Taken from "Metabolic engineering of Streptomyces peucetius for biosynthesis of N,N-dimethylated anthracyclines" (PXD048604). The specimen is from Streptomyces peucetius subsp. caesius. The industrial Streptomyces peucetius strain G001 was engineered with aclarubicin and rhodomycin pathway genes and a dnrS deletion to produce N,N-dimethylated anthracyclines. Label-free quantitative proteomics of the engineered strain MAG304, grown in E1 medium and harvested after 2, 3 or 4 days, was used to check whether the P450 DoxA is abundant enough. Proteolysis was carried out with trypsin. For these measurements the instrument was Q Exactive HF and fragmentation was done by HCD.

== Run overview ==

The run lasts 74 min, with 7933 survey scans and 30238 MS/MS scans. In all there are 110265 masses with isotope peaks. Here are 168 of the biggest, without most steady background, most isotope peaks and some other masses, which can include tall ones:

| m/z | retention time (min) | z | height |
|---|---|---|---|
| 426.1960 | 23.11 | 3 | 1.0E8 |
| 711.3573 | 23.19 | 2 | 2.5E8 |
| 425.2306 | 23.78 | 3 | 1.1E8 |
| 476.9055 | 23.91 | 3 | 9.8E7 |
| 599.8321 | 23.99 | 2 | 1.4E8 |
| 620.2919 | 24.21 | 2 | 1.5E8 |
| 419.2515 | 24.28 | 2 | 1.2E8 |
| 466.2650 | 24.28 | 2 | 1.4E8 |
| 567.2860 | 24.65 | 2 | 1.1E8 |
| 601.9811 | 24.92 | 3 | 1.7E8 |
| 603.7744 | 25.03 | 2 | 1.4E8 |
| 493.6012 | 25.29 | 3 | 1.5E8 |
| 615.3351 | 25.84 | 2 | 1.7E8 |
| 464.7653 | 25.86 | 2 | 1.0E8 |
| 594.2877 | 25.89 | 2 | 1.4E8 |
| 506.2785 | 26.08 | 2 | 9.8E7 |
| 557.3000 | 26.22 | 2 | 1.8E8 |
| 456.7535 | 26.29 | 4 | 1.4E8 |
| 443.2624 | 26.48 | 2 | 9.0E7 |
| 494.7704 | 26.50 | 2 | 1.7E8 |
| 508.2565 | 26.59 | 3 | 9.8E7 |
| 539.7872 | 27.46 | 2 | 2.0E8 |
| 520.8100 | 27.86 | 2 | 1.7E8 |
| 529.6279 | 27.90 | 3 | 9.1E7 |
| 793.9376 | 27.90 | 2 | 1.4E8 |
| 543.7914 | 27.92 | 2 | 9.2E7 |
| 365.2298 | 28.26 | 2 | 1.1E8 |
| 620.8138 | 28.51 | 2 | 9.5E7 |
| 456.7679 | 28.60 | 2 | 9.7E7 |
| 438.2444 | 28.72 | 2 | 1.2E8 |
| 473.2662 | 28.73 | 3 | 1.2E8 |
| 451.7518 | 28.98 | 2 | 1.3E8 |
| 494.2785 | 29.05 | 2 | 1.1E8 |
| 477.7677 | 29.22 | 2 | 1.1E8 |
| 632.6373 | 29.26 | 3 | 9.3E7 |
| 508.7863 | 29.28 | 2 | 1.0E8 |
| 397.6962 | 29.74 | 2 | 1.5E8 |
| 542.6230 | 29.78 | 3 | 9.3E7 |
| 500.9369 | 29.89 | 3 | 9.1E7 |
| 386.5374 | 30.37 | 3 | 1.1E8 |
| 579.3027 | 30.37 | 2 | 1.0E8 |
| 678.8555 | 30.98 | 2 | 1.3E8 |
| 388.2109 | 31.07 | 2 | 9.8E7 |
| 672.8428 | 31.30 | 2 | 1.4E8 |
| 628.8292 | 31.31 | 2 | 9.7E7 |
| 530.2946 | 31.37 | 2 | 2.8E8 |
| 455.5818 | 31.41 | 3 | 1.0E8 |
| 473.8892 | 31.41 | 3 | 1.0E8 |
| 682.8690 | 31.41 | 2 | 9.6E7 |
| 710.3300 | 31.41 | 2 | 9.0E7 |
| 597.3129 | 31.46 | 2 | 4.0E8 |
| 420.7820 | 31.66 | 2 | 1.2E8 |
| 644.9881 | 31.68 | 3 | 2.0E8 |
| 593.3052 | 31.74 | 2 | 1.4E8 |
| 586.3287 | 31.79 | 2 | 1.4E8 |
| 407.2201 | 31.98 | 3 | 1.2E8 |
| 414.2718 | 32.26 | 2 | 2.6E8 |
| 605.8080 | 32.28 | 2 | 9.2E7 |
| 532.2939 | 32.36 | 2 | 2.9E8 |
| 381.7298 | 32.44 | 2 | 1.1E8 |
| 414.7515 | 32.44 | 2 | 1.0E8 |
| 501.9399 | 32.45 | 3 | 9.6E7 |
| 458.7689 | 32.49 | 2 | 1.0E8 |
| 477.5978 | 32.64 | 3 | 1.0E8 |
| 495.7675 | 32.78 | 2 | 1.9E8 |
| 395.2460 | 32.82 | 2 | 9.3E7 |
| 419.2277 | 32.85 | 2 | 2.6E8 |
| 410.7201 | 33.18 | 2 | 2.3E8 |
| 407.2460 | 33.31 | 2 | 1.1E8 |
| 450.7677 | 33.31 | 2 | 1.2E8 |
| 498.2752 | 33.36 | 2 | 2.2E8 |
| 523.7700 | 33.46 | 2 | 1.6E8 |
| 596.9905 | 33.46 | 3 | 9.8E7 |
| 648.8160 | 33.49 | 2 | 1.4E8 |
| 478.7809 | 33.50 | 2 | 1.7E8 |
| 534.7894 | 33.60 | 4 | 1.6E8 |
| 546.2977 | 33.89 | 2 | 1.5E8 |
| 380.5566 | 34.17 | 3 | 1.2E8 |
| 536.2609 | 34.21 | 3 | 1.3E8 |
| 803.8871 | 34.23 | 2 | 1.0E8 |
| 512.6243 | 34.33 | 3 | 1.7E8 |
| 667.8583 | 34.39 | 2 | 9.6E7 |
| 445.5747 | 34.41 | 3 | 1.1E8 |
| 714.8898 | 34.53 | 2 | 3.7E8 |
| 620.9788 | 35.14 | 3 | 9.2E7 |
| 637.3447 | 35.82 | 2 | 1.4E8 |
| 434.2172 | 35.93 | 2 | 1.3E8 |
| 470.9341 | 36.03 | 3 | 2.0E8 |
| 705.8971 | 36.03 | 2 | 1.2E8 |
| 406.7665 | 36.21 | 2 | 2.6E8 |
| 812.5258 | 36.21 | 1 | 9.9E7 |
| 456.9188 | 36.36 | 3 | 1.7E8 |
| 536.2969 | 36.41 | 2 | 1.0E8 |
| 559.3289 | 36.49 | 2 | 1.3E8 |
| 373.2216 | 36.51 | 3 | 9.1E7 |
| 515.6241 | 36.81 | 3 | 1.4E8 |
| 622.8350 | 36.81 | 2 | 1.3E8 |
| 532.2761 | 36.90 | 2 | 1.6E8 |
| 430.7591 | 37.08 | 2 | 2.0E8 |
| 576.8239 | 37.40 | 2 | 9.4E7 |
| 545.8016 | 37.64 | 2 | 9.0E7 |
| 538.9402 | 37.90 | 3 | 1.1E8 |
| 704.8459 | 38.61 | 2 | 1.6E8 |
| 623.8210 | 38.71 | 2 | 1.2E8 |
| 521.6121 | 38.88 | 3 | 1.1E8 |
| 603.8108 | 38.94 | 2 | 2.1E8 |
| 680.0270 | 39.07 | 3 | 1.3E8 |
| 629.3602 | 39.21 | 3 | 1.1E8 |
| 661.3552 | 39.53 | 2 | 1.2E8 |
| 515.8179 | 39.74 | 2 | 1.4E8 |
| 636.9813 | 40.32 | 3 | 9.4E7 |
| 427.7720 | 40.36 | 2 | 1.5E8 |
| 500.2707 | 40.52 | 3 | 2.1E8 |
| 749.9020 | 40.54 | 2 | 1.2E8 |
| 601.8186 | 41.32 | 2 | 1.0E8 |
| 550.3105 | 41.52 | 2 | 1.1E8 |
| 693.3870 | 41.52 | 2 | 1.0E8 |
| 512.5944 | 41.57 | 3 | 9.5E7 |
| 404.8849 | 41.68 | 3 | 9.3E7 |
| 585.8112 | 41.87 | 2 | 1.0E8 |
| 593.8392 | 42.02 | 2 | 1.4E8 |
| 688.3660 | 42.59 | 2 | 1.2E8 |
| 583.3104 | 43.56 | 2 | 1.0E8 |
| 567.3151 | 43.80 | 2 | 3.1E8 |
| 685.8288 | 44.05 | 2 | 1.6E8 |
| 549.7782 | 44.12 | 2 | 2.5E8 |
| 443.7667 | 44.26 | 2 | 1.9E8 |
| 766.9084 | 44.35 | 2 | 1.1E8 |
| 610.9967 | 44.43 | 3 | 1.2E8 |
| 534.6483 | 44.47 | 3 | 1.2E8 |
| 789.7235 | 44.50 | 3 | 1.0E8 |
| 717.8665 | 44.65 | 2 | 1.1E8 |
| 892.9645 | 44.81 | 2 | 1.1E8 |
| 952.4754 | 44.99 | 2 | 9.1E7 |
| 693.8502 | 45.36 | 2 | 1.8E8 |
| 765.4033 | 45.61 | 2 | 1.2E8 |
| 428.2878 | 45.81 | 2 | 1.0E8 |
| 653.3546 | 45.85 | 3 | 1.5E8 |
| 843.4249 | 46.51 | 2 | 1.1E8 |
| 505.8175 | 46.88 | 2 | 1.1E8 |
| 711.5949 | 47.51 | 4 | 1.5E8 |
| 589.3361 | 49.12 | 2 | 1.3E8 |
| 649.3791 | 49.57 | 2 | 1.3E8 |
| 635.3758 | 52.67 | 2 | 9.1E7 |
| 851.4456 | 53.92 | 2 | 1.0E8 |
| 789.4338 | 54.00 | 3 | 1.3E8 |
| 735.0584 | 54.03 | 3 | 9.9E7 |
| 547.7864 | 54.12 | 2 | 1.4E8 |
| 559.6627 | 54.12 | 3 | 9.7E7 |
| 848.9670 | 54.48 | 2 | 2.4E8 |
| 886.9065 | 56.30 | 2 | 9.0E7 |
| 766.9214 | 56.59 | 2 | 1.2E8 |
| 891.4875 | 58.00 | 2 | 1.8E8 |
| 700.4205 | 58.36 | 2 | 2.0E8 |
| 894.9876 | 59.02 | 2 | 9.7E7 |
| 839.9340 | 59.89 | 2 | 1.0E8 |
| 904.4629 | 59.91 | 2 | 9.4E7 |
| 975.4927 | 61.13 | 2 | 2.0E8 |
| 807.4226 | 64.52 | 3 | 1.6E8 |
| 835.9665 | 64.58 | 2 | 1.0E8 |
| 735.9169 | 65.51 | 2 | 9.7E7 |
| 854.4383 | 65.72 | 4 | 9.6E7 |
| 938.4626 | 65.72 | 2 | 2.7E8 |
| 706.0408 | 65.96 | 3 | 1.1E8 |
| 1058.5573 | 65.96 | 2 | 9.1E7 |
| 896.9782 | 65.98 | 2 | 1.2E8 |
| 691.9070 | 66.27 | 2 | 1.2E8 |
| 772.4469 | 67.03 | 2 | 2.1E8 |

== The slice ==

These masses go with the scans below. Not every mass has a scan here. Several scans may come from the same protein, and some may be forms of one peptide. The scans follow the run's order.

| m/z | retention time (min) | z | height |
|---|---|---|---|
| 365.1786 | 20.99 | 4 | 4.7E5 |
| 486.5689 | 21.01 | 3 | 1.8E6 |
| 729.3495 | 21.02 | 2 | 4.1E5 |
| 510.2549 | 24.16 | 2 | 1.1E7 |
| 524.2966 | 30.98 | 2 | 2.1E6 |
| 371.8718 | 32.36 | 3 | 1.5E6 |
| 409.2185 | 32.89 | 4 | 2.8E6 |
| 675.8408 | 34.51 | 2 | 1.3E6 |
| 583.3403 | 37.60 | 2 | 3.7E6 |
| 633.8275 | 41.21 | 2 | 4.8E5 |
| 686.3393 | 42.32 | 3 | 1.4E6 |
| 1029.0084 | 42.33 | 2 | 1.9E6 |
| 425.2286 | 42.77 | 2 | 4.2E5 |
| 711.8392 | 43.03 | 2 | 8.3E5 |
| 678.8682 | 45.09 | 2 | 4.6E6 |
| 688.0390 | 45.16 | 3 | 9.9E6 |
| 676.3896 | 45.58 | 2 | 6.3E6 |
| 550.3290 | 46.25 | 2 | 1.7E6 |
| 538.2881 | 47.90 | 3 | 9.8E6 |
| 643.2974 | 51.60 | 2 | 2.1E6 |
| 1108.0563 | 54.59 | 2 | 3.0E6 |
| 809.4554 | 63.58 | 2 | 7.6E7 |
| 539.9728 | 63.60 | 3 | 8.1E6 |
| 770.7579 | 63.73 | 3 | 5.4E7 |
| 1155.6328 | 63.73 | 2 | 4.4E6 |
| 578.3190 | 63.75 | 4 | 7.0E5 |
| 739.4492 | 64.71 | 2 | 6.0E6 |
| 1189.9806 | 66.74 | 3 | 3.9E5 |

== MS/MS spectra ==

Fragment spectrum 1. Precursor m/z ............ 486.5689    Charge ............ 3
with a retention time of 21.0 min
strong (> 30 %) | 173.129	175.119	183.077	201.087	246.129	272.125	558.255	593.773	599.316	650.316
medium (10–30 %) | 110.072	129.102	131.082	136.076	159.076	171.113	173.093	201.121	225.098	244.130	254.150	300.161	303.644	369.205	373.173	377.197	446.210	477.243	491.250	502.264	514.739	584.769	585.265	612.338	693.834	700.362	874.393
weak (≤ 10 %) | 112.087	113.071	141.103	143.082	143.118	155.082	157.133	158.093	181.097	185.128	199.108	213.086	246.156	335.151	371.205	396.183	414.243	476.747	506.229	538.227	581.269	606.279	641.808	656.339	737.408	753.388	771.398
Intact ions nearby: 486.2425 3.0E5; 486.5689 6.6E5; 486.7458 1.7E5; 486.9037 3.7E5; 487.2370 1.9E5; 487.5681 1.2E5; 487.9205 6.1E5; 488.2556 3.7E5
Top candidate: ASLASHGLDDC(+57.02)RR
Confidence: very strong, 99%
Source protein: Phosphoenolpyruvate-protein phosphotransferase (ptsP, A0ABY6I060)
Annotated peaks:
110.072,Imm-H
112.087,Imm-R-NH3
131.082,a2
143.118,internal-GL-CO
157.133,internal-LA-CO
158.093,y1-NH3
159.076,b2
171.113,internal-GL
175.119,y1
185.128,internal-LA
225.098,internal-SH
246.129,y3++
254.150,b3-H2O
303.644,y4++
369.205,b8++
396.183,y10+++
446.210,y7++
491.250,y3
506.229,y8-NH3++
514.739,y8++
558.255,y9++
584.769,y10-H2O++
585.265,y10-NH3++
593.773,y10++
606.279,y4
641.808,y11-NH3++
650.316,y11++
693.834,y12++
874.393,y7-NH3

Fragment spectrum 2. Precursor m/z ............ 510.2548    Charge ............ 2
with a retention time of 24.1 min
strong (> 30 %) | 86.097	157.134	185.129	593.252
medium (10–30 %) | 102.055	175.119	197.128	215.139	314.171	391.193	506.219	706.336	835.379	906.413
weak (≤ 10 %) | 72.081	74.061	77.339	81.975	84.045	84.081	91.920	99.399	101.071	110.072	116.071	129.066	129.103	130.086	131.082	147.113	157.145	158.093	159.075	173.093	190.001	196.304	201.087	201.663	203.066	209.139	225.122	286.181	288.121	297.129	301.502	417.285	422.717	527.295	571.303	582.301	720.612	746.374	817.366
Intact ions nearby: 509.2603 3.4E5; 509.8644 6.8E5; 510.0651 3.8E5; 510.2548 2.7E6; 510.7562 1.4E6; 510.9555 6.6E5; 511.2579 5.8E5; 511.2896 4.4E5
Top candidate: LAEISDTDR
Confidence: very strong, 99%
Annotated peaks:
74.061,Imm-T
84.045,Imm-E-H2O
86.097,Imm-L/I
102.055,Imm-E
157.134,a2
158.093,y1-NH3
173.093,internal-AE-CO
175.119,y1
185.129,b2
201.087,internal-AE
203.066,internal-SD
288.121,y5-H2O++
297.129,y5++
314.171,b3
391.193,y3
506.219,y4
593.252,y5
706.336,y6
817.366,y7-H2O
835.379,y7
906.413,y8

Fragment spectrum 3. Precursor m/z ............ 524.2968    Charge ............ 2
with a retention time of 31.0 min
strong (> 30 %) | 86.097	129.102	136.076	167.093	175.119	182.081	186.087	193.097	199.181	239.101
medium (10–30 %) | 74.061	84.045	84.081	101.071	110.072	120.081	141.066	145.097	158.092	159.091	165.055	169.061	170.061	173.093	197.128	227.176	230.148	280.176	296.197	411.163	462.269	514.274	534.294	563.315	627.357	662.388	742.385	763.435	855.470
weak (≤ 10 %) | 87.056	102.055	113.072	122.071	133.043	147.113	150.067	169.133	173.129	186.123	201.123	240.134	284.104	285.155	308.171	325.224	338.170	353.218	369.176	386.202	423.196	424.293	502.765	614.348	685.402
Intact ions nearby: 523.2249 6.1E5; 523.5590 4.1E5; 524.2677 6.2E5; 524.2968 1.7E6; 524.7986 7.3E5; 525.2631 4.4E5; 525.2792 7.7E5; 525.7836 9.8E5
Top candidate: ANVTKPVVGY
Confidence: very strong, 99%
Source protein: Succinate--CoA ligase [ADP-forming] subunit alpha (sucD, A0ABY6IDA1)
Annotated peaks:
74.061,Imm-T
84.081,Imm-K-NH3
87.056,Imm-N
136.076,Imm-Y
158.092,a2
169.061,b2-NH3
182.081,y1
186.087,b2
239.101,y2
285.155,b3
296.197,internal-PVV
325.224,internal-KPV
338.170,y3
353.218,internal-PVVG
369.176,b4-NH3
386.202,b4
424.293,internal-KPVV
534.294,y5
662.388,y6
763.435,y7

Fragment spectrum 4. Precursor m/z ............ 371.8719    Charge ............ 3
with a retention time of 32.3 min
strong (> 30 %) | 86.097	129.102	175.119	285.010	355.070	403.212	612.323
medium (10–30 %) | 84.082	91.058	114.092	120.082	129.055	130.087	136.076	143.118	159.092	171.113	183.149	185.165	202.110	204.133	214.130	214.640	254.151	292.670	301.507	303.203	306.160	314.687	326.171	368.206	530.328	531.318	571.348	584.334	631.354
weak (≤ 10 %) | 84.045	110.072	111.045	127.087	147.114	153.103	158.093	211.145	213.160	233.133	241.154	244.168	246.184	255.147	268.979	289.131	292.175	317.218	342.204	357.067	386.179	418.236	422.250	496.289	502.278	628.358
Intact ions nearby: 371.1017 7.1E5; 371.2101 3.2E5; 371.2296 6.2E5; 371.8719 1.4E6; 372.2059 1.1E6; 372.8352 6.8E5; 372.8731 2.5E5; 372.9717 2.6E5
Top candidate: GRPGPFVPMR
Confidence: very strong, 99%
Annotated peaks:
120.082,Imm-F
158.093,y1-NH3
175.119,y1
202.110,y3++
214.130,b2
233.133,b5++
289.131,y2-NH3
306.160,y2
368.206,b4
403.212,y3
502.278,y4
584.334,a6
612.323,b6

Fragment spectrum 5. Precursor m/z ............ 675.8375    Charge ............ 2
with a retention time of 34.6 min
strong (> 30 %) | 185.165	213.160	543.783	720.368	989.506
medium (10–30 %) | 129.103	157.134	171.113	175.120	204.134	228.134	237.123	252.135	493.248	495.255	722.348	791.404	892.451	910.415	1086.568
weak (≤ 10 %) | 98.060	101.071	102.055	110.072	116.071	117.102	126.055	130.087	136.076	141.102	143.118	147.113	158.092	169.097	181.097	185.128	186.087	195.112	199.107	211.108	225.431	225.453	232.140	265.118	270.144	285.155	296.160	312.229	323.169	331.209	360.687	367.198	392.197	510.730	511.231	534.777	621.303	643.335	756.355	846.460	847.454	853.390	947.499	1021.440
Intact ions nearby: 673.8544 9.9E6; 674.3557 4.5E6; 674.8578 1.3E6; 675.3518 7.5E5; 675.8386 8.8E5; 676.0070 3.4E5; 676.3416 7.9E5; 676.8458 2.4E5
Top candidate: TYPPTAPYEVGR
Confidence: very strong, 99%
Source protein: UPF0336 protein OGH68_21630 (OGH68_21630, A0ABY6ICV5)
Annotated peaks:
102.055,Imm-E
136.076,Imm-Y
141.102,internal-AP-CO
158.092,y1-NH3
169.097,internal-AP
171.113,internal-PT-CO
175.120,y1
181.097,internal-PT-H2O
195.112,internal-PP
199.107,internal-PT
232.140,y2
237.123,a2
252.135,internal-PTA-H2O
265.118,b2
270.144,internal-PTA
296.160,internal-PPT
331.209,y3
360.687,y6++
367.198,internal-PPTA
495.255,y9++
534.777,y10-H2O++
543.783,y10++
720.368,y6
791.404,y7
892.451,y8
989.506,y9

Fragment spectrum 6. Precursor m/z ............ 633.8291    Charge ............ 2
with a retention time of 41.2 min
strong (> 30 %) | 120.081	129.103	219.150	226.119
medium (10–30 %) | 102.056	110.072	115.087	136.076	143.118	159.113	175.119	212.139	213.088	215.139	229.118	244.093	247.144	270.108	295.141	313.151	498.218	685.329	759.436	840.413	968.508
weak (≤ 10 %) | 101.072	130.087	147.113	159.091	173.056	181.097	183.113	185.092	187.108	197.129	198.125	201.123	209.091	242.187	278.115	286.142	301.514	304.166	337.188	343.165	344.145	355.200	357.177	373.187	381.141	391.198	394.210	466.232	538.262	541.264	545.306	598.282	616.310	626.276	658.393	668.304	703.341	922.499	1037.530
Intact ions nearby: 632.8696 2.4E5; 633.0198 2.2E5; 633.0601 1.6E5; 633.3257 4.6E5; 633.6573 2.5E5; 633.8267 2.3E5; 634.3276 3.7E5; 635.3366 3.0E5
Top candidate: LDDYTLELQR via the M+1 peak
Confidence: strong, 85%
Source protein: Helix-turn-helix transcriptional regulator (OGH68_18535, A0ABY6I8E8)
Annotated peaks:
101.072,Imm-Q
102.056,Imm-E
136.076,Imm-Y
175.119,y1
201.123,a2
229.118,b2
344.145,b3
545.306,y4
658.393,y5
759.436,y6
922.499,y7
1037.530,y8

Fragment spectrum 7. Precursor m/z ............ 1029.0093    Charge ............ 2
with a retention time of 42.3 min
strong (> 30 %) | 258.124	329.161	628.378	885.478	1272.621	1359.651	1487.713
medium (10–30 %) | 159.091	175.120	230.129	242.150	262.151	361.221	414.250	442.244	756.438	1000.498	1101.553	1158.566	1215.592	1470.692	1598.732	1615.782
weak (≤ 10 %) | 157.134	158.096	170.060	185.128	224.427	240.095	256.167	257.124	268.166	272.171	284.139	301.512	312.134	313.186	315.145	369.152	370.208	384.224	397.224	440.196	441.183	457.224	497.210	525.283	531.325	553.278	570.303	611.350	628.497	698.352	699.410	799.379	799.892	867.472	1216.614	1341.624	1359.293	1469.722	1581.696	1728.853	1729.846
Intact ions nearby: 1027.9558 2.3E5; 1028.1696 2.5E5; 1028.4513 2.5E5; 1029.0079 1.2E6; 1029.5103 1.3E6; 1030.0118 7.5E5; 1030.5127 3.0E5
Top candidate: WAALQQSGGGTDEGAPGLVSR
Confidence: very strong, 99%
Annotated peaks:
157.134,internal-AL-CO
159.091,Imm-W
175.120,y1
185.128,internal-AL
230.129,a2
242.150,internal-LQ
256.167,internal-AAL
257.124,internal-QQ
258.124,b2
262.151,y2
268.166,internal-PGL
313.186,internal-ALQ
329.161,b3
361.221,y3
370.208,internal-LQQ
384.224,internal-AALQ
414.250,a4
442.244,b4
531.325,y5
553.278,b5-NH3
570.303,b5
611.350,y6-NH3
628.378,y6
698.352,b6
699.410,y7
756.438,y8
799.379,y17-H2O++
867.472,y9-H2O
885.478,y9
1000.498,y10
1101.553,y11
1158.566,y12
1215.592,y13
1272.621,y14
1341.624,y15-H2O
1359.651,y15
1470.692,y16-NH3
1487.713,y16
1598.732,y17-NH3
1615.782,y17
1728.853,y18
1729.846,y18 isotope

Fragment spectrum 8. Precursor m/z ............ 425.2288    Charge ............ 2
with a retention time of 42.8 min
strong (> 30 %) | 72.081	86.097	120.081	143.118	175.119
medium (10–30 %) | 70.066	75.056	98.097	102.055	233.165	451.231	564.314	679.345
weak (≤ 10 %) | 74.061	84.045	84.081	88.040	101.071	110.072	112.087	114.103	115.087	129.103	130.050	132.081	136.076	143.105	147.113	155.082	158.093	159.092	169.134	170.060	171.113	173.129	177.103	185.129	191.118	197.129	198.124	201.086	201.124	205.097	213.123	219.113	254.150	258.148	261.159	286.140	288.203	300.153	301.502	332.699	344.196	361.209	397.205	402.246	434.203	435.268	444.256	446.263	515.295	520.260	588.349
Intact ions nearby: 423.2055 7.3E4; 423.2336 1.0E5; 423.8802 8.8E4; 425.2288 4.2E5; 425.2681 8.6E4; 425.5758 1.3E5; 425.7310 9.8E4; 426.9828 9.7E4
Top candidate: LGDLFER
Confidence: strong, 90%
Annotated peaks:
84.045,Imm-E-H2O
86.097,Imm-L/I
88.040,Imm-D
102.055,Imm-E
112.087,Imm-R-NH3
120.081,Imm-F
143.118,a2
158.093,y1-NH3
171.113,b2
175.119,y1
233.165,internal-LF-CO
258.148,a3
261.159,internal-LF
286.140,b3
434.203,y3-NH3
451.231,y3
564.314,y4
679.345,y5

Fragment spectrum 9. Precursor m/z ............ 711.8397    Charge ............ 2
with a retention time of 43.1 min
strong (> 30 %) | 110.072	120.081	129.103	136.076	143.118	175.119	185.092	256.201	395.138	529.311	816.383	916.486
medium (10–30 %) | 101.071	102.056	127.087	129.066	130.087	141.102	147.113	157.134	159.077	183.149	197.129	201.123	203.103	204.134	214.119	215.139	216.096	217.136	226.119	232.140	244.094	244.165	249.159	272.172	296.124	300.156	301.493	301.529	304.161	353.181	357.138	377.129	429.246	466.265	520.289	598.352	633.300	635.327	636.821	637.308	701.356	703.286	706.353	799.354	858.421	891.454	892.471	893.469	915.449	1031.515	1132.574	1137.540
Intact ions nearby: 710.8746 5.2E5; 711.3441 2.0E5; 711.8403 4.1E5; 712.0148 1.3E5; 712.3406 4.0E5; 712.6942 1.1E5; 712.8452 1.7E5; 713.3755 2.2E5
Top candidate: C(+57.02)SFLVDGDPVGTR
Confidence: strong, 90%
Annotated peaks:
120.081,Imm-F
175.119,y1
377.129,b3-H2O
395.138,b3
529.311,y5
701.356,y7
799.354,y8-NH3
816.383,y8
915.449,y9

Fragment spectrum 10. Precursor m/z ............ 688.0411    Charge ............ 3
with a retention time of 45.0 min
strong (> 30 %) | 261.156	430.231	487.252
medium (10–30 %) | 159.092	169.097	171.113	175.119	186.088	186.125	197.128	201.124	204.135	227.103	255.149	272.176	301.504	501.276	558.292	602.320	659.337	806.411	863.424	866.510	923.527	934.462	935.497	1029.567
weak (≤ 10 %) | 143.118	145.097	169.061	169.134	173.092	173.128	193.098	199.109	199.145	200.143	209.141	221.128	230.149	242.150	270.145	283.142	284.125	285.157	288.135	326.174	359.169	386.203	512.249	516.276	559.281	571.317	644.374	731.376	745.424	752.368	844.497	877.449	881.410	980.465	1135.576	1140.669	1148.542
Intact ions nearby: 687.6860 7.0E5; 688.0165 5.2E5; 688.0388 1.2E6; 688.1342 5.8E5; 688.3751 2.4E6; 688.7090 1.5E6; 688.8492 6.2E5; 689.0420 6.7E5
Compared with scan 3, this peptide measures about 1014.52 Da heavier. Recurring here: scan 3's b2, b3 and b4.
Top candidate: ANVTKPVVGYVAGFTAPEGK(+57.02)
Confidence: moderate, 65%
Lower-ranked matches: ANVTKPVVGYVAGFTAPE(+57.02)GK, very weak, 10%
Source protein: Succinate--CoA ligase [ADP-forming] subunit alpha (sucD, A0ABY6IDA1), if the peptide is right
Annotated peaks for the first candidate:
143.118,internal-VA-CO
145.097,internal-TA-CO
169.061,b2-NH3
169.097,internal-AP
169.134,internal-PV-CO
171.113,internal-VA
173.092,internal-TA
173.128,internal-VT-CO
186.088,b2
186.125,y1-H2O
197.128,internal-PV
199.109,internal-PE-CO
199.145,internal-VV
201.124,internal-VT
204.135,y1
227.103,internal-PE
230.149,internal-TK
261.156,y2
270.145,internal-TAP
284.125,internal-PEG
285.157,b3
386.203,b4
487.252,y4
558.292,y5
659.337,y6
806.411,y7
863.424,y8
866.510,b9
934.462,y9
1029.567,b10

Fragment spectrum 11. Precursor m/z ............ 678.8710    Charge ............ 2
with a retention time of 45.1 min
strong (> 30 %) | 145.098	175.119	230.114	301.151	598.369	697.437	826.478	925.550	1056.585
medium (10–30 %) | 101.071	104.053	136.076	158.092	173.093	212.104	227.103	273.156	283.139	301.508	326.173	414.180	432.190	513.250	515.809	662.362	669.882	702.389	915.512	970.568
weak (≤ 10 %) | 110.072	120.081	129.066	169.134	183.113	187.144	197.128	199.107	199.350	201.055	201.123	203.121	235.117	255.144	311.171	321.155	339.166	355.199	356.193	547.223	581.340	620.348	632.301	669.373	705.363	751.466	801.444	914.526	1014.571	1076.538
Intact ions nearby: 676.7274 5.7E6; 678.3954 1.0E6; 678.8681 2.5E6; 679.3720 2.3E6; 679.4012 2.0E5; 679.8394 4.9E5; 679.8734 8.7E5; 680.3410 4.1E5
Top candidate: TAGAMVEVPAAALR
Confidence: very strong, 99%
Source protein: Phosphoenolpyruvate-protein phosphotransferase (ptsP, A0ABY6I060)
Annotated peaks:
101.071,internal-AG-CO
104.053,Imm-M
129.066,internal-AG
145.098,a2
158.092,y1-NH3
169.134,internal-VP-CO
173.093,b2
175.119,y1
197.128,internal-VP
212.104,b3-H2O
230.114,b3
273.156,a4
283.139,b4-H2O
301.151,b4
311.171,internal-PAAA
326.173,internal-EVP
414.180,b5-H2O
432.190,b5
513.250,b6-H2O
581.340,y6-NH3
598.369,y6
697.437,y7
826.478,y8
925.550,y9
1056.585,y10

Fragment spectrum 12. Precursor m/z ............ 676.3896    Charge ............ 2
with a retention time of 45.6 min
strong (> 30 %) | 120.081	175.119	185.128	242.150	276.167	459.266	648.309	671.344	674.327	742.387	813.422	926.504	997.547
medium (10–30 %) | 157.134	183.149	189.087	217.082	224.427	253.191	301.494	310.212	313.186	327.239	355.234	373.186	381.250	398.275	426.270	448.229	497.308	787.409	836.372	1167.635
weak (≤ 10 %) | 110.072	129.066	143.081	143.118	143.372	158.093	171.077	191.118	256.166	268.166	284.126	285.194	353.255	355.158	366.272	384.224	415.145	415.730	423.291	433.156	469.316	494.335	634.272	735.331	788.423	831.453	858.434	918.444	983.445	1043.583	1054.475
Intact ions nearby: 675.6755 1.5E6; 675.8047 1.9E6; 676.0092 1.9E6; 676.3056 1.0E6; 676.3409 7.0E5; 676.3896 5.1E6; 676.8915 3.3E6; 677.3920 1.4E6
Top candidate: LAGLALAAPDAAAAR
Confidence: very strong, 99%
Source protein: Phosphoenolpyruvate-protein phosphotransferase (ptsP, A0ABY6I060)
Annotated peaks:
129.066,internal-AG
143.081,internal-AA
157.134,a2
158.093,y1-NH3
175.119,y1
185.128,b2
242.150,b3
256.166,internal-ALA
284.126,internal-APD
313.186,internal-AGLA
327.239,a4
355.158,internal-AAPD
355.234,b4
398.275,a5
426.270,b5
459.266,y5
671.344,y7
742.387,y8
813.422,y9
926.504,y10
997.547,y11
1167.635,y13

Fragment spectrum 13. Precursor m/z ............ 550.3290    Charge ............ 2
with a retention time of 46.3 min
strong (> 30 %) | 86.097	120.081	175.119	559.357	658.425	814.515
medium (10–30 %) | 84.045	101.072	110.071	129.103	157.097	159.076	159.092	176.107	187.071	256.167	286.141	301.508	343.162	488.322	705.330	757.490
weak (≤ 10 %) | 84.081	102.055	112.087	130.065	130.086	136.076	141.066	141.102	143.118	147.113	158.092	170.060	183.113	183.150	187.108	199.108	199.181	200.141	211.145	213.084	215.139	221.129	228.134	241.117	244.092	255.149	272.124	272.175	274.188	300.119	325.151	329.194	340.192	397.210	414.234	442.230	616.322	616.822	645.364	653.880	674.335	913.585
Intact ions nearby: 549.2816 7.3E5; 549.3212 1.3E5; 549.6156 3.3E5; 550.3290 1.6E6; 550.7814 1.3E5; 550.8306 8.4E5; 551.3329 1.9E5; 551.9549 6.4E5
Top candidate: ADVGVVATLVR
Confidence: very strong, 99%
Annotated peaks:
86.097,Imm-L/I
112.087,Imm-R-NH3
129.103,internal-VG-CO
157.097,internal-VG
158.092,y1-NH3
159.076,a2
175.119,y1
187.071,b2
215.139,internal-TL
256.167,internal-VGV
272.124,internal-DVG
274.188,y2
286.141,b3
325.151,b4-H2O
343.162,b4
414.234,a5
442.230,b5
488.322,y4
559.357,y5
658.425,y6
757.490,y7
814.515,y8
913.585,y9

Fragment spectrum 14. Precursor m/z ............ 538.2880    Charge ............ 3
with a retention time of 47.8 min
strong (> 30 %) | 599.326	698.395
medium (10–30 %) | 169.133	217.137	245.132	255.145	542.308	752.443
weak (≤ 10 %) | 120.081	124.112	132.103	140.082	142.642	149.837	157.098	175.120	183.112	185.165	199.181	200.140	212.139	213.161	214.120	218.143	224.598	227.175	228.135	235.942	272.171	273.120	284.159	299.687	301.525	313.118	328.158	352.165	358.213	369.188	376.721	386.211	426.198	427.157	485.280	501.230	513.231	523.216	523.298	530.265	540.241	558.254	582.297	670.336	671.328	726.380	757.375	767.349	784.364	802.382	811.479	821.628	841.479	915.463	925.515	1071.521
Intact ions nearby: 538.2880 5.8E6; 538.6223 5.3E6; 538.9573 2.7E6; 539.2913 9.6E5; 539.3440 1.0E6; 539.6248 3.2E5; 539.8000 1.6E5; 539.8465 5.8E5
Top candidate: LMLGDGTNIVGGVNPR
Confidence: very strong, 99%
Source protein: Succinate--CoA ligase [ADP-forming] subunit alpha (sucD, A0ABY6IDA1)
Annotated peaks:
157.098,internal-VG
175.120,y1
185.165,internal-IV-CO
200.140,internal-NI-CO
213.161,internal-IV
214.120,internal-VN
217.137,a2
228.135,internal-NI
245.132,b2
255.145,y2-NH3
272.171,y2
273.120,internal-GTN
358.213,b3
369.188,y3-NH3
386.211,y3
485.280,y4
530.265,b5
542.308,y5
582.297,y6-NH3
599.326,y6
670.336,b7-H2O
698.395,y7
784.364,b8-H2O
802.382,b8
811.479,y8
915.463,b9
925.515,y9

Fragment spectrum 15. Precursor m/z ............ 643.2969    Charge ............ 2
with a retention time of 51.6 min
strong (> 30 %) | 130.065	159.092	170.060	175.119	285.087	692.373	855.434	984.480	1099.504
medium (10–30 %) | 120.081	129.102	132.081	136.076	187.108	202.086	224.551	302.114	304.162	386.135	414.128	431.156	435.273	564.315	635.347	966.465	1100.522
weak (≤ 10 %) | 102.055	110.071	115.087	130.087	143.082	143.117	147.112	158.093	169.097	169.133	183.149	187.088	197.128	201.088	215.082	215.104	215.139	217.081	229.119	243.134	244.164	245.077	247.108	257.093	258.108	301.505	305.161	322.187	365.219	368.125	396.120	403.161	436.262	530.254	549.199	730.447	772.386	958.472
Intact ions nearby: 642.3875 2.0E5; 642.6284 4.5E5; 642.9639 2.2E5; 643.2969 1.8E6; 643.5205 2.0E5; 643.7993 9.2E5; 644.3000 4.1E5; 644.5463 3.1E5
Top candidate: WDEYGAELFR
Confidence: very strong, 99%
Annotated peaks:
102.055,Imm-E
120.081,Imm-F
136.076,Imm-Y
158.093,y1-NH3
159.092,Imm-W
175.119,y1
201.088,internal-AE
215.139,internal-EL-CO
217.081,internal-DE-CO
243.134,internal-EL
245.077,internal-DE
258.108,internal-GAE
302.114,b2
305.161,y2-NH3
322.187,y2
403.161,a3
431.156,b3
435.273,y3
564.315,y4
635.347,y5
692.373,y6
855.434,y7
966.465,y8-H2O
984.480,y8
1099.504,y9

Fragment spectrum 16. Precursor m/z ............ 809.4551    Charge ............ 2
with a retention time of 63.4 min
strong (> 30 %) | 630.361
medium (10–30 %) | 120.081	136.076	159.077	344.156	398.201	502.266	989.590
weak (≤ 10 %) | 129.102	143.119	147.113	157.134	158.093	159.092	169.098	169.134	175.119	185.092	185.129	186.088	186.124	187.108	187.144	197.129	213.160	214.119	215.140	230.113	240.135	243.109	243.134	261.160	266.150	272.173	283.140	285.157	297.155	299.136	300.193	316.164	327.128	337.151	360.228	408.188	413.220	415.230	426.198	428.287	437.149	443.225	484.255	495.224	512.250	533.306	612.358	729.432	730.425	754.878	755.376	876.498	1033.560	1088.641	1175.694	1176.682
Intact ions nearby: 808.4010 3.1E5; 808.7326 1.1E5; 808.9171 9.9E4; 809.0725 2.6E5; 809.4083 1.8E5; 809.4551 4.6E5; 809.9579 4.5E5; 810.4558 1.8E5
Top candidate: TGANVSVLFVPPAFAK
Confidence: very strong, 99%
Source protein: Succinate--CoA ligase [ADP-forming] subunit alpha (sucD, A0ABY6IDA1)
Annotated peaks:
120.081,Imm-F
129.102,y1-H2O
147.113,y1
158.093,internal-AN-CO
159.077,b2
169.098,internal-PA
169.134,internal-VP-CO
186.088,internal-AN
186.124,internal-NV-CO
187.108,internal-VS
197.129,internal-VP
213.160,internal-VL
214.119,internal-NV
230.113,b3
243.109,internal-GAN
261.160,internal-LF
266.150,internal-PPA
285.157,internal-ANV
300.193,internal-SVL
316.164,a4
327.128,b4-NH3
344.156,b4
360.228,internal-VLF
413.220,internal-PPAF
415.230,a5
426.198,b5-NH3
443.225,b5
484.255,internal-PPAFA
512.250,b6-H2O
533.306,y5
630.361,y6
729.432,y7
730.425,y14++
876.498,y8
989.590,y9
1088.641,y10
1175.694,y11

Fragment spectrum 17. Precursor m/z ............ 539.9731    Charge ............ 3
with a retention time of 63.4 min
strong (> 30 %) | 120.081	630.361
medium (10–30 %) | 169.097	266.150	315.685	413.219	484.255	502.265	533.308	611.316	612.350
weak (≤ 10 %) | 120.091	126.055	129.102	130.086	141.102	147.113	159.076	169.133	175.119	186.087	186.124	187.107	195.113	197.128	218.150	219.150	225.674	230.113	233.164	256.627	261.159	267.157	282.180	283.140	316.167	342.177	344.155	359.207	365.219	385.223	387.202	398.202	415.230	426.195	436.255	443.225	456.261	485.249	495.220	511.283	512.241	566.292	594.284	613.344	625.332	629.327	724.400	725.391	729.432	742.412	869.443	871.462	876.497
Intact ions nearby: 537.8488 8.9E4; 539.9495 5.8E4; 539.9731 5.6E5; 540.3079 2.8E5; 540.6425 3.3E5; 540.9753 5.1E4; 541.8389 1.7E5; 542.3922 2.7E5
The same neutral mass as scan 16, in a different charge state and at about the same time. Shared peaks include scan 16's b3, b4, b5, y1, y5, y6, y7 and y8.
Top candidate: TGANVSVLFVPPAFAK
Confidence: very strong, 99%
Source protein: Succinate--CoA ligase [ADP-forming] subunit alpha (sucD, A0ABY6IDA1)
Annotated peaks:
120.081,Imm-F
129.102,y1-H2O
130.086,y1-NH3
141.102,internal-PA-CO
147.113,y1
159.076,b2
169.097,internal-PA
169.133,internal-VP-CO
186.087,internal-AN
187.107,internal-VS
195.113,internal-PP
197.128,internal-VP
218.150,y2
230.113,b3
233.164,internal-LF-CO
261.159,internal-LF
266.150,internal-PPA
267.157,y5++
315.685,y6++
316.167,internal-PAF
342.177,internal-GANV
344.155,b4
365.219,y3
387.202,internal-PAFA
413.219,internal-PPAF
415.230,a5
426.195,b5-NH3
436.255,y4
443.225,b5
484.255,internal-PPAFA
512.241,b6-H2O
533.308,y5
611.316,b7-H2O
629.327,b7
630.361,y6
724.400,b8-H2O
725.391,b8-NH3
729.432,y7
742.412,b8
871.462,b9-H2O
876.497,y8

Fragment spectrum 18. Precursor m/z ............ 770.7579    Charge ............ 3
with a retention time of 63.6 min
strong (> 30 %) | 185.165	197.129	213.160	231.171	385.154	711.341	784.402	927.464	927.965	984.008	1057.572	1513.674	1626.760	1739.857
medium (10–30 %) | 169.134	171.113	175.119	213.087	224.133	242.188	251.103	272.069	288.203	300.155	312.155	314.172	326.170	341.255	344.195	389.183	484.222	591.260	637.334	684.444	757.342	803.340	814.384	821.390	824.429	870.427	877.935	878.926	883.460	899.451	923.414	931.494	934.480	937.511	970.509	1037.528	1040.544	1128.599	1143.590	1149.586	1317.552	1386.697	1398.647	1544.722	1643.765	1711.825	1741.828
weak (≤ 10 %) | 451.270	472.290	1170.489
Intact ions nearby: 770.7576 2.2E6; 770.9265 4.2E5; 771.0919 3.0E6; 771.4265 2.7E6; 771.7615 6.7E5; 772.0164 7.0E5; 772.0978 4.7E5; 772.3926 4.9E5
Top candidate: VLKPVFSC(+57.02)PDPIRGGDDILVL
Confidence: strong, 90%
Annotated peaks:
185.165,a2
213.160,b2
231.171,y2
326.170,internal-DPI
341.255,b3
344.195,internal-PVF
472.290,internal-KPVF
591.260,internal-PVFSC(+57.02)
684.444,b6
878.926,y16-NH3++
927.464,b17++
927.965,y17-H2O++
984.008,b18++
1040.544,b19++
1143.590,b10

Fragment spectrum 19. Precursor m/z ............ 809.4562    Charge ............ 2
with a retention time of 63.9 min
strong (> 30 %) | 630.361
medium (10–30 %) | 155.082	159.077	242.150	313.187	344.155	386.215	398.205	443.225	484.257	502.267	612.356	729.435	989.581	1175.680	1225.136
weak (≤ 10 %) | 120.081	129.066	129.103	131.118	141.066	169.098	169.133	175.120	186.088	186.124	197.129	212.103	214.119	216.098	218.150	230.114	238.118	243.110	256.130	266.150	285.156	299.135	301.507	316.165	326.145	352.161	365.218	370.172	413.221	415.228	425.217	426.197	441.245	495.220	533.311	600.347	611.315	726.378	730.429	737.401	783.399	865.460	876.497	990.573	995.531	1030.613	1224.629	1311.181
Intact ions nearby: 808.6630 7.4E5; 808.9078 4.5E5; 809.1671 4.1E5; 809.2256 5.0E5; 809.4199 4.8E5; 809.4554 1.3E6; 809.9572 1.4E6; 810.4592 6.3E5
The same neutral mass as scan 17, at another charge. Recurring here: scan 17's b4, b5, y2, y3, y5, y6, y7 and y8.
Top candidate: TGANVSVLFVPPAFAK
Confidence: very strong, 99%
Source protein: Succinate--CoA ligase [ADP-forming] subunit alpha (sucD, A0ABY6IDA1)
Annotated peaks:
120.081,Imm-F
129.066,internal-GA
129.103,y1-H2O
141.066,b2-H2O
159.077,b2
169.098,internal-PA
169.133,internal-VP-CO
186.088,internal-AN
186.124,internal-NV-CO
197.129,internal-VP
212.103,b3-H2O
214.119,internal-NV
218.150,y2
230.114,b3
243.110,internal-GAN
266.150,internal-PPA
285.156,internal-ANV
316.165,internal-PAF
326.145,b4-H2O
344.155,b4
365.218,y3
413.221,internal-PPAF
415.228,a5
425.217,b5-H2O
426.197,b5-NH3
443.225,b5
484.257,internal-PPAFA
533.311,y5
611.315,b7-H2O
630.361,y6
729.435,y7
876.497,y8
989.581,y9
1175.680,y11

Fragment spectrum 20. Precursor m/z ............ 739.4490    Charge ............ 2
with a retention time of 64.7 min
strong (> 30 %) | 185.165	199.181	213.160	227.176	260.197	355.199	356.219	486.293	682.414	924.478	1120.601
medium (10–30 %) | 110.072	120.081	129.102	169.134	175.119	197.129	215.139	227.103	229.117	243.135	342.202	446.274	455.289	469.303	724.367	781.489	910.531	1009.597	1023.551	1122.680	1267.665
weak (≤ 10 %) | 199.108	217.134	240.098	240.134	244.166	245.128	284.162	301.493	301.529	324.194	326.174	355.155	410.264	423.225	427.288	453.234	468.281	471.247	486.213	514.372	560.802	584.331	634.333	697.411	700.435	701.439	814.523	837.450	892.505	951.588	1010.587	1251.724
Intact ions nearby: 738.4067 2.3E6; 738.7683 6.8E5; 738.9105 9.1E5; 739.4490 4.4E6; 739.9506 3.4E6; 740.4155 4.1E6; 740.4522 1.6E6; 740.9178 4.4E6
Top candidate: LLELVEVPVPEKL
Confidence: very strong, 99%
Annotated peaks:
169.134,internal-VP-CO
185.165,internal-LV-CO
197.129,internal-VP
199.108,internal-PE-CO
199.181,a2
213.160,internal-LV
215.139,internal-LE-CO
227.103,internal-PE
227.176,b2
229.117,internal-VE
243.135,internal-LE
260.197,y2
324.194,internal-ELV-H2O
326.174,internal-EVP
342.202,internal-ELV
355.199,internal-PEK
356.219,b3
423.225,internal-PVPE
455.289,internal-LELV
468.281,y4-H2O
469.303,b4
471.247,internal-ELVE
486.293,y4
682.414,y6
697.411,b6
781.489,y7
910.531,y8
1009.597,y9
1122.680,y10
1251.724,y11

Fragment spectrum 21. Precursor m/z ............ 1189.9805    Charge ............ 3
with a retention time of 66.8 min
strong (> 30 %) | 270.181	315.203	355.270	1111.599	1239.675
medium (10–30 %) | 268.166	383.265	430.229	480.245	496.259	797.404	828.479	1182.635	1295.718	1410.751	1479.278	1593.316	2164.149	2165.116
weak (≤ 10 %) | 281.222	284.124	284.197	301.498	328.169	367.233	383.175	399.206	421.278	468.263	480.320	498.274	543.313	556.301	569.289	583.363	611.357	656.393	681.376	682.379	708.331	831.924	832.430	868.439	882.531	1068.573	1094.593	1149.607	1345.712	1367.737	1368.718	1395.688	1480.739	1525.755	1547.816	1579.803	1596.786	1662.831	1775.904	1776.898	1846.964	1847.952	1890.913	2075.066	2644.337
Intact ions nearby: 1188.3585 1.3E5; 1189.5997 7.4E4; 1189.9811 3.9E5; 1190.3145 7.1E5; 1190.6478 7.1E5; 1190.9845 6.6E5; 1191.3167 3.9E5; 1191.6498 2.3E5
Top candidate: VLGLPMPGLPDPGRPYVLVADDLAPADTALLDPAK
Confidence: very strong, 99%
Source protein: Phosphoenolpyruvate-protein phosphotransferase (ptsP, A0ABY6I060)
Annotated peaks:
268.166,internal-GLP
270.181,b3
284.124,internal-PAD
284.197,internal-LGL
315.203,y3
355.270,a4
383.175,internal-PMPG
383.265,b4
399.206,internal-GLPM
430.229,y4
480.245,internal-PGLPD
480.320,b5
496.259,internal-PMPGL
543.313,y5
556.301,y11++
569.289,internal-PADTAL
583.363,a6
611.357,b6
656.393,y6
828.479,y8
1111.599,y11
1182.635,y12
1239.675,y24++
1295.718,y13
1345.712,y26++
1410.751,y14
1479.278,y29++
1525.755,y15
1579.803,y16-NH3
1593.316,y31++
1596.786,y16

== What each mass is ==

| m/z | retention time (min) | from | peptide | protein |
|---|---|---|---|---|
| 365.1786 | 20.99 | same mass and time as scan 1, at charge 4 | ASLASHGLDDC(+57.02)RR | ptsP |
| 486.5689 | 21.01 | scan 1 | ASLASHGLDDC(+57.02)RR | ptsP |
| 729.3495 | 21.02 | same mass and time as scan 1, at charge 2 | ASLASHGLDDC(+57.02)RR | ptsP |
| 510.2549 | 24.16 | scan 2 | LAEISDTDR | - |
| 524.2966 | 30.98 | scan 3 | ANVTKPVVGY | sucD |
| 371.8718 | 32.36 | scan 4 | GRPGPFVPMR | - |
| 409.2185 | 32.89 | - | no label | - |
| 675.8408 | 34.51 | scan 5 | TYPPTAPYEVGR | UPF0336 protein OGH68_21630 (A0ABY6ICV5) |
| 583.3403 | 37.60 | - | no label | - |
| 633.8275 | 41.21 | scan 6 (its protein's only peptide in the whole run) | LDDYTLELQR via the M+1 peak | Helix-turn-helix transcriptional regulator (A0ABY6I8E8) (rests on one peptide) |
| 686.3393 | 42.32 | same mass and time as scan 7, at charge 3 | WAALQQSGGGTDEGAPGLVSR | - |
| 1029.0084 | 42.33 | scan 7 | WAALQQSGGGTDEGAPGLVSR | - |
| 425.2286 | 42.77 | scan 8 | LGDLFER | - |
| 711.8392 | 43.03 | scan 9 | C(+57.02)SFLVDGDPVGTR | - |
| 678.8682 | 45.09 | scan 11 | TAGAMVEVPAAALR | ptsP |
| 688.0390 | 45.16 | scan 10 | ANVTKPVVGYVAGFTAPEGK(+57.02) (uncertain) | sucD, if the peptide is right |
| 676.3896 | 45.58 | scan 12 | LAGLALAAPDAAAAR | ptsP |
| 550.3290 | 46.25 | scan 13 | ADVGVVATLVR | - |
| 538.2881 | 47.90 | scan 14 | LMLGDGTNIVGGVNPR | sucD |
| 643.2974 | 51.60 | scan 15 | WDEYGAELFR | - |
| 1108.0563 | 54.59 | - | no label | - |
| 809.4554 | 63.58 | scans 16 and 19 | TGANVSVLFVPPAFAK | sucD |
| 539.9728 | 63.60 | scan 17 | TGANVSVLFVPPAFAK | sucD |
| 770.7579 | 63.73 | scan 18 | VLKPVFSC(+57.02)PDPIRGGDDILVL | - |
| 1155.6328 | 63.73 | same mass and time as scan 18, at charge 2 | VLKPVFSC(+57.02)PDPIRGGDDILVL | - |
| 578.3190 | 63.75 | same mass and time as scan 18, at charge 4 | VLKPVFSC(+57.02)PDPIRGGDDILVL | - |
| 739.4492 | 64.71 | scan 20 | LLELVEVPVPEKL | - |
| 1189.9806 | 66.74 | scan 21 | VLGLPMPGLPDPGRPYVLVADDLAPADTALLDPAK | ptsP |

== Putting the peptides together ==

- Scans 1, 11, 12 and 21: 4 peptides of Phosphoenolpyruvate-protein phosphotransferase (ptsP, A0ABY6I060). These scans cover residues 155-189, 424-437 and 534-561 of its 569 residues.
- Scans 3, 14, 16, 17 and 19: 3 peptides of Succinate--CoA ligase [ADP-forming] subunit alpha (sucD, A0ABY6IDA1). These scans cover residues 27-42, 68-83 and 228-237 of its 294 residues. Scan 10 may belong here too.